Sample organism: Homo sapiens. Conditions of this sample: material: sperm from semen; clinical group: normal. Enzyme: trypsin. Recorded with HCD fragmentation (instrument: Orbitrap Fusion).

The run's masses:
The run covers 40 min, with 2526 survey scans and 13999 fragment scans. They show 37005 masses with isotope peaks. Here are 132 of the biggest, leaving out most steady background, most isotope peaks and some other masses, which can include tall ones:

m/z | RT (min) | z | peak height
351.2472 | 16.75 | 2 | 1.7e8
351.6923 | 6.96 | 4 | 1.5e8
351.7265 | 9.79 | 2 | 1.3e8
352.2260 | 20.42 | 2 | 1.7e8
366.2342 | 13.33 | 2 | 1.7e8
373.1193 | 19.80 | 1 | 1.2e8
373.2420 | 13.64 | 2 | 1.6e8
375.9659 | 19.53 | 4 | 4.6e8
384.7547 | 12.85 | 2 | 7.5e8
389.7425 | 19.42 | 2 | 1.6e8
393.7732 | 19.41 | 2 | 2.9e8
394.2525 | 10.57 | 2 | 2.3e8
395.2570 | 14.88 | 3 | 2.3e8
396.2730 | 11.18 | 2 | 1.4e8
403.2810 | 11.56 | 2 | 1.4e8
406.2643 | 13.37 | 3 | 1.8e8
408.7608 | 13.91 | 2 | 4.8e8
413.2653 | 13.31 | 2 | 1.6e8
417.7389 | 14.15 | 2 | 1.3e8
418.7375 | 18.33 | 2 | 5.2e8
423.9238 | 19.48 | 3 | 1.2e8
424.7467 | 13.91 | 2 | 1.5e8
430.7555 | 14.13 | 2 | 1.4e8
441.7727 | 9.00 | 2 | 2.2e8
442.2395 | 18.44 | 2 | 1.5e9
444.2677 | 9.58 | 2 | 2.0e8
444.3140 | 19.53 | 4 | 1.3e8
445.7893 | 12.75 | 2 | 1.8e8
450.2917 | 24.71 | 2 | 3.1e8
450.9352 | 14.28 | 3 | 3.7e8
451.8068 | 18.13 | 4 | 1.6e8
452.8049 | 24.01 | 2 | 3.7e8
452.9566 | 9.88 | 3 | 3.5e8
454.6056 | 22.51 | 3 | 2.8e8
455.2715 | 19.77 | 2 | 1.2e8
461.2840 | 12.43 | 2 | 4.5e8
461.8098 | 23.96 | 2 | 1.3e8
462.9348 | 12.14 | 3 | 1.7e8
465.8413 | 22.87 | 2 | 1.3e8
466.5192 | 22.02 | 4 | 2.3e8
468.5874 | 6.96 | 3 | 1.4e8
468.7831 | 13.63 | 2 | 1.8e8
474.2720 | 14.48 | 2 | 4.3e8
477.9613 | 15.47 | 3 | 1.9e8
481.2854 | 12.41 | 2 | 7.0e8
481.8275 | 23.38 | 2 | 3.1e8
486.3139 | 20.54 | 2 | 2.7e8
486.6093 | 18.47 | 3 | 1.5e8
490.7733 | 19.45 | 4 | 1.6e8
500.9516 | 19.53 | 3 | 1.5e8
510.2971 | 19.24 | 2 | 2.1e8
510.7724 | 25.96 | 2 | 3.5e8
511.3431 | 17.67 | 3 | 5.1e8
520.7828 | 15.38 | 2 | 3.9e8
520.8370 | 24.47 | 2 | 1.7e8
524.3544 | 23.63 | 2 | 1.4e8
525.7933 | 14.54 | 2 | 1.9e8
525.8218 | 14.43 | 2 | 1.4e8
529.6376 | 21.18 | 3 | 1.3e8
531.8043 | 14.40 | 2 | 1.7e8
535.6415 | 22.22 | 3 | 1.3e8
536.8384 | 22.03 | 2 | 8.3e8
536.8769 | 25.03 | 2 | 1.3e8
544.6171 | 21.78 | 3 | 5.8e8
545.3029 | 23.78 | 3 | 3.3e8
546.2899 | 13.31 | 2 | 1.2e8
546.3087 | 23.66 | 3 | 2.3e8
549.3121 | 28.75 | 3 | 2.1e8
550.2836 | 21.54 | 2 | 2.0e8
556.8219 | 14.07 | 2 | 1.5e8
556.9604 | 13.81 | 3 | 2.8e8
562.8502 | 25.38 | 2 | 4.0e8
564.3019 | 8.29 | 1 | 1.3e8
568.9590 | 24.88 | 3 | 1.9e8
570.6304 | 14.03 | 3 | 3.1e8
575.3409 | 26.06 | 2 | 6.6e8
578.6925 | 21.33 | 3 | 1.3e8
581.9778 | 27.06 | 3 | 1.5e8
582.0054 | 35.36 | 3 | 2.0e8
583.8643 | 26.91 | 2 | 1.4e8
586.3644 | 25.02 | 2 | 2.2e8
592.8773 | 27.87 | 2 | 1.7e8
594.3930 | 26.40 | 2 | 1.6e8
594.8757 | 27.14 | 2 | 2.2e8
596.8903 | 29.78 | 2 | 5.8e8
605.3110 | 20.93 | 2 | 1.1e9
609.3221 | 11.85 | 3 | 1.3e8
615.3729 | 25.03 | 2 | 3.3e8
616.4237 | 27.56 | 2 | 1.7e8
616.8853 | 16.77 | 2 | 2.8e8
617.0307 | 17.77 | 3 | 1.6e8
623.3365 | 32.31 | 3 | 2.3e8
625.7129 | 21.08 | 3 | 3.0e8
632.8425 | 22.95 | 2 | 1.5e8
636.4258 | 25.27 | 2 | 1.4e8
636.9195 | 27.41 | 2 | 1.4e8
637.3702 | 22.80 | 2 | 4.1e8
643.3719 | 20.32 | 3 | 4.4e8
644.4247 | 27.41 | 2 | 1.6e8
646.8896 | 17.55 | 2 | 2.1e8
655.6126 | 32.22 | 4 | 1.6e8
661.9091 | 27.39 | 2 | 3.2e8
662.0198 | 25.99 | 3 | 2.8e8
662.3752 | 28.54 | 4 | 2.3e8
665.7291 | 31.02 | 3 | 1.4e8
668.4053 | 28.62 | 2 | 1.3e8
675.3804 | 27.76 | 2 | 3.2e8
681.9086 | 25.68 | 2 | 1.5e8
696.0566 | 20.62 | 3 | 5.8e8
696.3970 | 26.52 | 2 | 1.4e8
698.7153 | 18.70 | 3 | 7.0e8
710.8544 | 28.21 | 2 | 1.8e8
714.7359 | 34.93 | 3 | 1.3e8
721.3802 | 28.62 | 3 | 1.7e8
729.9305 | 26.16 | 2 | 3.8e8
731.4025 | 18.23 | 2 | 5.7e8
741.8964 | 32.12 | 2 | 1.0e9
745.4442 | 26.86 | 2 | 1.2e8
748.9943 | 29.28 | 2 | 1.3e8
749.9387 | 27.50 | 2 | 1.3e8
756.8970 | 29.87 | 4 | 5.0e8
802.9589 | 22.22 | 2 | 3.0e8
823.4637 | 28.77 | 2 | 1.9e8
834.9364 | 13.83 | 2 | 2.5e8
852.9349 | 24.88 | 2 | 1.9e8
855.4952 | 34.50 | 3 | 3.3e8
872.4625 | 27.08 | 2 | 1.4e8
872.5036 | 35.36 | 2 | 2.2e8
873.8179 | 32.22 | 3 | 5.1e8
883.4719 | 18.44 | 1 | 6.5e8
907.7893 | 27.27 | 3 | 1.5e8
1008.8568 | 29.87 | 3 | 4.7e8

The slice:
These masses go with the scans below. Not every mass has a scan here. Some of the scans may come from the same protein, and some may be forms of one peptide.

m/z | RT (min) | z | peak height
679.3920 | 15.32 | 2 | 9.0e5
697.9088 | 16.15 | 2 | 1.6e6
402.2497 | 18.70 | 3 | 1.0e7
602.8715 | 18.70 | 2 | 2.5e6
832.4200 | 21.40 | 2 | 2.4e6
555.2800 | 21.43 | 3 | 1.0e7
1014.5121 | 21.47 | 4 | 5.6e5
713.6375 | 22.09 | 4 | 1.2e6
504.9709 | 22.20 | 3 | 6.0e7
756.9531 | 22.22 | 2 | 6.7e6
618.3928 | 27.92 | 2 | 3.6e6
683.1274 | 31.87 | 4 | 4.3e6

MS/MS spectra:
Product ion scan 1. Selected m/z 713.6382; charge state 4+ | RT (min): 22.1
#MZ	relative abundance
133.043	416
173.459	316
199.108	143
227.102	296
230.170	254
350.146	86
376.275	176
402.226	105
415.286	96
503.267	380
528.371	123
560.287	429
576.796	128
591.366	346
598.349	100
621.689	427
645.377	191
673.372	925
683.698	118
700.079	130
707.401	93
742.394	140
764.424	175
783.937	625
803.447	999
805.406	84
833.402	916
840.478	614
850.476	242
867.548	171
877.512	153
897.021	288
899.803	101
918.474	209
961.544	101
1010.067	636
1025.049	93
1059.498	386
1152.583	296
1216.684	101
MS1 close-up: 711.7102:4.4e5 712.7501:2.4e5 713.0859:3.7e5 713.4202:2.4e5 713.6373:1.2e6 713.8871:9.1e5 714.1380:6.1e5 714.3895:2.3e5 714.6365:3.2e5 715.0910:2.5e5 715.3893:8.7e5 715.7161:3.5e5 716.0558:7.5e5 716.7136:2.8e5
Putative peptide: [+229.1629]-ASN[+0.9840]GLC[+57.0215]PEILGK[+229.1629]PHDPDSQK[+229.1629] (95%)
Source protein: Protein Flattop (CFAP126, Q5VTH2)
Peak identities: y1 376.275 | y3 591.366 | y5 803.447 | y5²⁺ 402.226 | y6 918.474 | y8 1152.583 | y8²⁺ 576.796 | y10²⁺ 783.937 | y11²⁺ 840.478 | y12²⁺ 897.021 | y12³⁺ 598.349 | y13²⁺ 961.544 | y14²⁺ 1010.067 | b3 503.267 | b4 560.287 | b5 673.372 | b6 833.402 | b8 1059.498 | b12²⁺ 850.476 | b15²⁺ 1025.049 | b15³⁺ 683.698 | a5 645.377 | a6 805.406 | internal PE-CO 199.108 | internal PE 227.102 | internal PHD 350.146 | internal GK[+229.1629] 415.286 | internal LGK[+229.1629] 528.371 | internal K[+229.1629]PHD 707.401 | internal PEILGK[+229.1629] 867.548 | immonium C(cam) 133.043 | cleaved tag 230.170

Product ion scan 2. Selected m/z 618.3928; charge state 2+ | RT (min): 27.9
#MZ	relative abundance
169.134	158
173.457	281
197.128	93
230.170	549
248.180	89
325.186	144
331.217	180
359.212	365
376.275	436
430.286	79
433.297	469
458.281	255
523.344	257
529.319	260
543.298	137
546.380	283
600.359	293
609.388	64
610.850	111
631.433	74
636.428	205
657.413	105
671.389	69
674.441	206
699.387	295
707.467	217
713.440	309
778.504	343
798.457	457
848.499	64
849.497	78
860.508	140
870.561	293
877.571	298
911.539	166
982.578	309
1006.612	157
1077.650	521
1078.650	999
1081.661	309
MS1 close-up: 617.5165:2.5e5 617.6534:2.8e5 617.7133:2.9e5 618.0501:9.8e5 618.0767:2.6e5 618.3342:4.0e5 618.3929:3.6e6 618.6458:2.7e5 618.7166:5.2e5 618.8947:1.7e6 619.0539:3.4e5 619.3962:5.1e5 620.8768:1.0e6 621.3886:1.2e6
Putative peptide: [+229.1629]-EVAALFK[+229.1629] (99%)
Source protein: Arf-GAP with SH3 domain, ANK repeat and PH domain-containing protein 3 (ASAP3, Q8TDY4)
Peak identities: y1 376.275 | y2 523.344 | y3 636.428 | y4 707.467 | y5 778.504 | y6 877.571 | b1 359.212 | b2 458.281 | b3 529.319 | b4 600.359 | b5 713.440 | b6 860.508 | a1 331.217 | a2 430.286 | precursor-H2O²⁺ 609.388 | cleaved tag 230.170

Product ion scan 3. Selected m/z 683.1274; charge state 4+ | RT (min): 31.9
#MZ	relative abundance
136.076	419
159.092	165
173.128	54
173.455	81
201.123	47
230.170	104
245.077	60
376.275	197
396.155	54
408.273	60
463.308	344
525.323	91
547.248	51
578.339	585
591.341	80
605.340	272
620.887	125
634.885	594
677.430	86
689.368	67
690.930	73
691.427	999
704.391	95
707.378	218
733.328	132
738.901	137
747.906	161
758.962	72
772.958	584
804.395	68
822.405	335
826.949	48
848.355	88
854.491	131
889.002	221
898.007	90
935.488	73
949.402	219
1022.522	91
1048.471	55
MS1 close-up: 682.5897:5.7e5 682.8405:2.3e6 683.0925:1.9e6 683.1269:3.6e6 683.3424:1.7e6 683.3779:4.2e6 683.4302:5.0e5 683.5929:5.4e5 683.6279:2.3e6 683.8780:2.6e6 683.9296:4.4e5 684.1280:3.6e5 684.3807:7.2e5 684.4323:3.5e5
Putative peptide: [+229.1629]-DLK[+229.1629]PENLLYYSLDEDSK[+229.1629] (99%)
Source protein: Calcium/calmodulin-dependent protein kinase type 1 (CAMK1, Q14012)
Peak identities: y1 376.275 | y2 463.308 | y3 578.339 | y4 707.378 | y5 822.405 | y6 935.488 | y7 1022.522 | b3²⁺ 408.273 | b7²⁺ 634.885 | b8²⁺ 691.427 | b9²⁺ 772.958 | b10²⁺ 854.491 | b11²⁺ 898.007 | y4-H2O 689.368 | y5-H2O 804.395 | b11-H2O²⁺ 889.002 | internal SL-CO 173.128 | internal SL 201.123 | internal DE 245.077 | immonium Y 136.076 | cleaved tag 230.170

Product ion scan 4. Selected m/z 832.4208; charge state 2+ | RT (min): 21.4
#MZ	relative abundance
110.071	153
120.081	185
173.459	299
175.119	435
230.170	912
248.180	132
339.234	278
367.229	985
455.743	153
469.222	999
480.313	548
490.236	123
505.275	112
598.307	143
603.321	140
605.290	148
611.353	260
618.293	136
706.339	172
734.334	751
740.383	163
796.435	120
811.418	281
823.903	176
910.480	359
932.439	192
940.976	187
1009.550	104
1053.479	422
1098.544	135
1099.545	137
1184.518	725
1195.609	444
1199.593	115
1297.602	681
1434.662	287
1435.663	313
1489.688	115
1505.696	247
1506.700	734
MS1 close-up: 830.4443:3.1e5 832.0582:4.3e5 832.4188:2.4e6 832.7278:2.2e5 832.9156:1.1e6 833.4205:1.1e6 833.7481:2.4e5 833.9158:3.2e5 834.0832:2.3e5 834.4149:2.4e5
Putative peptide: [+229.1629]-HIMGQNVADYMR (90%)
Source protein: Large ribosomal subunit protein uL18 (RPL5, P46777)
Peak identities: y1 175.119 | y3 469.222 | y9 1053.479 | y10 1184.518 | y11 1297.602 | b1 367.229 | b2 480.313 | b3 611.353 | b5 796.435 | b6 910.480 | b6²⁺ 455.743 | b7 1009.550 | b7²⁺ 505.275 | b9 1195.609 | b9²⁺ 598.307 | a1 339.234 | precursor-NH3²⁺ 823.903 | immonium H 110.071 | cleaved tag 230.170
Probable co-eluting peptide: [+229.1629]-GSC[+57.0215]AEPTFTDTGMVAHINNSR, charge 3, m/z 832.06; its peaks: y4 490.236 | y5 603.321 | b4 605.290 | b5 734.334 | y6 740.383 | y7 811.418 | b7 932.439 | y10 1098.544 | y11 1199.593

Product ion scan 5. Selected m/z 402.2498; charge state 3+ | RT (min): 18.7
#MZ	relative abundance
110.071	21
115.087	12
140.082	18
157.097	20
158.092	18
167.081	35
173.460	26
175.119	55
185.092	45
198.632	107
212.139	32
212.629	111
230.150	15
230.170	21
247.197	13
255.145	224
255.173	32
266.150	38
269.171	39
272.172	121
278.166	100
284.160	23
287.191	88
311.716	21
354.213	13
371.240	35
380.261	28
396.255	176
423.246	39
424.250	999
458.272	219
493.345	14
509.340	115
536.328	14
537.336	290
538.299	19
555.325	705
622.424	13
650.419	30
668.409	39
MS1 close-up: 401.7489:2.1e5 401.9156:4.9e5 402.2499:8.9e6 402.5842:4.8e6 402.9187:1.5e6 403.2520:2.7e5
Putative peptide: [+229.1629]-GHLLPSVPR (99%)
Source protein: Protein Flattop (CFAP126, Q5VTH2)
Peak identities: y1 175.119 | y2 272.172 | y3 371.240 | y4 458.272 | y5 555.325 | y5²⁺ 278.166 | y6 668.409 | b1 287.191 | b2 424.250 | b2²⁺ 212.629 | b3 537.336 | b3²⁺ 269.171 | b4 650.419 | y1-NH3 158.092 | y2-NH3 255.145 | y3-NH3 354.213 | y5-NH3 538.299 | a2 396.255 | a3 509.340 | a4 622.424 | internal PS-CO 157.097 | internal PS-H2O 167.081 | internal PS 185.092 | internal PSV-H2O 266.150 | internal PSV 284.160 | immonium H 110.071 | cleaved tag 230.170

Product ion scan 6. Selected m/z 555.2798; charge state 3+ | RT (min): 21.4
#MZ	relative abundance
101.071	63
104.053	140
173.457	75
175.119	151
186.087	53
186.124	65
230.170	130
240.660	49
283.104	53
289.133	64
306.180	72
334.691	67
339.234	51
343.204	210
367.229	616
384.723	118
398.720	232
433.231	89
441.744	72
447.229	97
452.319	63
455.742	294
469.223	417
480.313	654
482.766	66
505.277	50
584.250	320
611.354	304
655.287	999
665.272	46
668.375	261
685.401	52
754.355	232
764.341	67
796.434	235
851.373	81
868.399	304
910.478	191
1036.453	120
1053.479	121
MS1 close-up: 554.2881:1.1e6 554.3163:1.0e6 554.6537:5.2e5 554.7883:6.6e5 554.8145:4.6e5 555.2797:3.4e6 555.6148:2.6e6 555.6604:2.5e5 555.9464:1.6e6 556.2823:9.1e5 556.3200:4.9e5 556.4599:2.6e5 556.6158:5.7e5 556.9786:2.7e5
The same neutral mass as scan 4, at another charge and at about the same time. Recurring here: that scan's b3, b5, b6, b6²⁺, b7²⁺, y1, y3 and y9.
Putative peptide: [+229.1629]-HIMGQNVADYMR (99%)
Source protein: Large ribosomal subunit protein uL18 (RPL5, P46777)
Peak identities: y1 175.119 | y3 469.223 | y4 584.250 | y5 655.287 | y6 754.355 | y7 868.399 | y9 1053.479 | b1 367.229 | b2 480.313 | b2²⁺ 240.660 | b3 611.354 | b3²⁺ 306.180 | b4 668.375 | b4²⁺ 334.691 | b5 796.434 | b5²⁺ 398.720 | b6 910.478 | b6²⁺ 455.742 | b7²⁺ 505.277 | y2-NH3 289.133 | y7-NH3 851.373 | y9-NH3 1036.453 | b6-NH3²⁺ 447.229 | a1 339.234 | a2 452.319 | internal GQ 186.087 | immonium Q 101.071 | immonium M 104.053 | cleaved tag 230.170

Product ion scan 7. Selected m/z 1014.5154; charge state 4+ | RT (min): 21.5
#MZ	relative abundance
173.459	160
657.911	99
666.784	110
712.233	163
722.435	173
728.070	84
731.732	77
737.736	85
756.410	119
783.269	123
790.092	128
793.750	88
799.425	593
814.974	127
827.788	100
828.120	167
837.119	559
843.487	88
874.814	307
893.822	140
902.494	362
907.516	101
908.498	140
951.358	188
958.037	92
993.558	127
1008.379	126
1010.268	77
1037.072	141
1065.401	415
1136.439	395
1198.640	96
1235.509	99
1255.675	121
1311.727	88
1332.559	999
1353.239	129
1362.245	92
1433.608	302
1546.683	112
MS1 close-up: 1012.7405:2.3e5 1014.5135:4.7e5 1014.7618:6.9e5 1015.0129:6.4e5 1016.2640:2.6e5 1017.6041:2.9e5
Putative peptide: [+229.1629]-K[+229.1629]LQLGTSQEGQGQTASHGELLTPVAGGPAAGC[+57.0215]C[+57.0215]C[+57.0215]R (99%)
Source protein: Calcium/calmodulin-dependent protein kinase type 1 (CAMK1, Q14012)
Peak identities: y5 712.233 | y6 783.269 | y8 951.358 | y9 1008.379 | y10 1065.401 | y11 1136.439 | y12 1235.509 | y13 1332.559 | y13²⁺ 666.784 | y14 1433.608 | y15 1546.683 | b8²⁺ 657.911 | b9²⁺ 722.435 | b11²⁺ 814.974 | b12²⁺ 843.487 | b13²⁺ 907.516 | b14²⁺ 958.037 | b15²⁺ 993.558 | b16²⁺ 1037.072 | b18³⁺ 756.410 | b19²⁺ 1198.640 | b19³⁺ 799.425 | b20³⁺ 837.119 | b21²⁺ 1311.727 | b21³⁺ 874.814 | b22²⁺ 1362.245 | b22³⁺ 908.498 | b22-H2O²⁺ 1353.239

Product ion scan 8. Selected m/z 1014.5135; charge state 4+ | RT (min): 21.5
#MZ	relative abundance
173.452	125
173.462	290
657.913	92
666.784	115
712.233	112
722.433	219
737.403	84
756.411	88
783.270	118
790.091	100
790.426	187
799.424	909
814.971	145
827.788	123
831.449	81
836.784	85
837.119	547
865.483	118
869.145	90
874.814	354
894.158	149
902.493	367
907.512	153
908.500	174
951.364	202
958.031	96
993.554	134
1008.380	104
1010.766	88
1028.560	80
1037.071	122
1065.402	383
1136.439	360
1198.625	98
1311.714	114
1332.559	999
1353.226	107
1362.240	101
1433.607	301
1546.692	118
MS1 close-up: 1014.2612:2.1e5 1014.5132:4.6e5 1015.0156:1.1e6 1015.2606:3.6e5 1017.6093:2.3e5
Same precursor as scan 7 and at about the same time. The peaks in common include scan 7's y8, y9, y10, y11, y13, y13²⁺, y14 and y15.
Putative peptide: [+229.1629]-K[+229.1629]LQLGTSQEGQGQTASHGELLTPVAGGPAAGC[+57.0215]C[+57.0215]C[+57.0215]R (99%)
Source protein: Calcium/calmodulin-dependent protein kinase type 1 (CAMK1, Q14012)
Peak identities: y5 712.233 | y6 783.270 | y8 951.364 | y9 1008.380 | y10 1065.402 | y11 1136.439 | y13 1332.559 | y13²⁺ 666.784 | y14 1433.607 | y15 1546.692 | b8²⁺ 657.913 | b9²⁺ 722.433 | b11²⁺ 814.971 | b13²⁺ 907.512 | b14²⁺ 958.031 | b15²⁺ 993.554 | b16²⁺ 1037.071 | b17³⁺ 737.403 | b18³⁺ 756.411 | b19²⁺ 1198.625 | b19³⁺ 799.424 | b20³⁺ 837.119 | b21²⁺ 1311.714 | b21³⁺ 874.814 | b22²⁺ 1362.240 | b22³⁺ 908.500 | b16-NH3²⁺ 1028.560 | b22-H2O²⁺ 1353.226

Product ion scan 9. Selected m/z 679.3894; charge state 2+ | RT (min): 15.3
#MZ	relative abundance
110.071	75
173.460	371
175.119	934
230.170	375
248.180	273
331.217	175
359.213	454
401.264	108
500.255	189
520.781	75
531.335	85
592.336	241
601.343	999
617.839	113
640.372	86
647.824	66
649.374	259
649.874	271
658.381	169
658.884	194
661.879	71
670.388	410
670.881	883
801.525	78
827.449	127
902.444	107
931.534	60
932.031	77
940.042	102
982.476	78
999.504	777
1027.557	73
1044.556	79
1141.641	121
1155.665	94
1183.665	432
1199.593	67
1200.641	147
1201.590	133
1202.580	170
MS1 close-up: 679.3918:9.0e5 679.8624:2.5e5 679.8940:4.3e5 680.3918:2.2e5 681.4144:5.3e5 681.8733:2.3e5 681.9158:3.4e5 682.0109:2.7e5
Putative peptide: [+229.1629]-GGGSLPESLRR (80%)
Source protein: UDP-glucose 4-epimerase (GALE, Q14376), if the peptide is right
Peak identities: y1 175.119 | y2 331.217 | y4 531.335 | b5 601.343 | b7 827.449 | b9 1027.557 | b10 1183.665 | b10²⁺ 592.336 | a10 1155.665 | precursor-H2O²⁺ 670.388 | precursor-NH3²⁺ 670.881 | cleaved tag 230.170

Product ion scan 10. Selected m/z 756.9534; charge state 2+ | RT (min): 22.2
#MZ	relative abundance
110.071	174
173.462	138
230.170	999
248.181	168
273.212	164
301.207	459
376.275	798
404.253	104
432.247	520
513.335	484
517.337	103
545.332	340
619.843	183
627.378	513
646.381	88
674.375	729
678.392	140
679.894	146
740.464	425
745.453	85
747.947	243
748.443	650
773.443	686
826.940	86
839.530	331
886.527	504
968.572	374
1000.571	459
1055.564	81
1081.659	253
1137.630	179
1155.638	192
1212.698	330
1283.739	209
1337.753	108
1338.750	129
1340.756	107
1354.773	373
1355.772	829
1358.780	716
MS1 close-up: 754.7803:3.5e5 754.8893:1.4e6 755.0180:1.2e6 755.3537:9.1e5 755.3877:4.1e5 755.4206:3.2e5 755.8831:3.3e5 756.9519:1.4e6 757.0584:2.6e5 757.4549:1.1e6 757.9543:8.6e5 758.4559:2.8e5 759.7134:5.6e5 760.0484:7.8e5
Putative peptide: [+229.1629]-AMIEVINHK[+229.1629] (99%)
Source protein: Tripeptidyl-peptidase 2 (TPP2, P29144)
Peak identities: y1 376.275 | y2 513.335 | y3 627.378 | y4 740.464 | y5 839.530 | y6 968.572 | y7 1081.659 | y8 1212.698 | b1 301.207 | b2 432.247 | b3 545.332 | b4 674.375 | b5 773.443 | b6 886.527 | b7 1000.571 | b8 1137.630 | a1 273.212 | a2 404.253 | a3 517.337 | a4 646.381 | a5 745.453 | precursor-H2O²⁺ 747.947 | precursor-NH3²⁺ 748.443 | immonium H 110.071 | cleaved tag 230.170

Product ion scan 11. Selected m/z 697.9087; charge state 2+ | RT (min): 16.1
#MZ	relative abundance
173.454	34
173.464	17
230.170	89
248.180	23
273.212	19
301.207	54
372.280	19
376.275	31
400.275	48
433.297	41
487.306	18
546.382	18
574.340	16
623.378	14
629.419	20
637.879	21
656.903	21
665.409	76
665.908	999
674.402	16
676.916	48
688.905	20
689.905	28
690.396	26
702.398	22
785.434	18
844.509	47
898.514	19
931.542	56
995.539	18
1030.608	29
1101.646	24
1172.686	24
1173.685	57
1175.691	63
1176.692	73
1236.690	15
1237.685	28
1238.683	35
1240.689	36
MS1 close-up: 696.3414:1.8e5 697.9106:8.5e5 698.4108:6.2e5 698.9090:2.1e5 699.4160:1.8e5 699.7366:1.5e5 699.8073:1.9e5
Putative peptide: [+229.1629]-AVSSQM[+15.9949]IGK[+229.1629] (90%)
Source protein: Succinate--CoA ligase [ADP-forming] subunit beta, mitochondrial (SUCLA2, Q9P2R7)
Peak identities: y1 376.275 | y2 433.297 | y3 546.382 | y7 995.539 | b1 301.207 | b2 400.275 | b3 487.306 | b4 574.340 | b5 702.398 | y4-CH4SO 629.419 | y6-CH4SO 844.509 | y7-CH4SO 931.542 | y8-CH4SO 1030.608 | b6-CH4SO 785.434 | b7-CH4SO 898.514 | a1 273.212 | a2 372.280 | a5 674.402 | precursor-CH4SO²⁺ 665.908 | precursor-H2O²⁺ 688.905 | cleaved tag 230.170

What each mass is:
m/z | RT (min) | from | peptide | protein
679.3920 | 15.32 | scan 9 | [+229.1629]-GGGSLPESLRR (uncertain) | GALE, if the peptide is right
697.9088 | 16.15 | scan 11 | [+229.1629]-AVSSQM[+15.9949]IGK[+229.1629] | SUCLA2
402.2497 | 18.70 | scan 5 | [+229.1629]-GHLLPSVPR | CFAP126
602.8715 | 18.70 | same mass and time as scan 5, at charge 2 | [+229.1629]-GHLLPSVPR | CFAP126
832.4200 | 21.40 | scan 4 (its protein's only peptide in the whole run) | [+229.1629]-HIMGQNVADYMR | RPL5 (rests on one peptide)
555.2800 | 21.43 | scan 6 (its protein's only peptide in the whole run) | [+229.1629]-HIMGQNVADYMR | RPL5 (rests on one peptide)
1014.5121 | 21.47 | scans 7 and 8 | [+229.1629]-K[+229.1629]LQLGTSQEGQGQTASHGELLTPVAGGPAAGC[+57.0215]C[+57.0215]C[+57.0215]R | CAMK1
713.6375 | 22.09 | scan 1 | [+229.1629]-ASN[+0.9840]GLC[+57.0215]PEILGK[+229.1629]PHDPDSQK[+229.1629] | CFAP126
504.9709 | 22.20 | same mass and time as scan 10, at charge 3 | [+229.1629]-AMIEVINHK[+229.1629] | TPP2
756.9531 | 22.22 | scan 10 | [+229.1629]-AMIEVINHK[+229.1629] | TPP2
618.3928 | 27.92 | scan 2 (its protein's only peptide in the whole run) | [+229.1629]-EVAALFK[+229.1629] | ASAP3 (rests on one peptide)
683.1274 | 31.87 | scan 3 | [+229.1629]-DLK[+229.1629]PENLLYYSLDEDSK[+229.1629] | CAMK1

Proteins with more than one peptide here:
- Scans 1 and 5: 2 peptides of Protein Flattop (CFAP126, Q5VTH2). These scans cover residues 47-55 and 105-124 of its 177 residues.
- Scans 3, 7 and 8: 2 peptides of Calcium/calmodulin-dependent protein kinase type 1 (CAMK1, Q14012). These scans cover residues 141-157 and 318-352 of its 370 residues.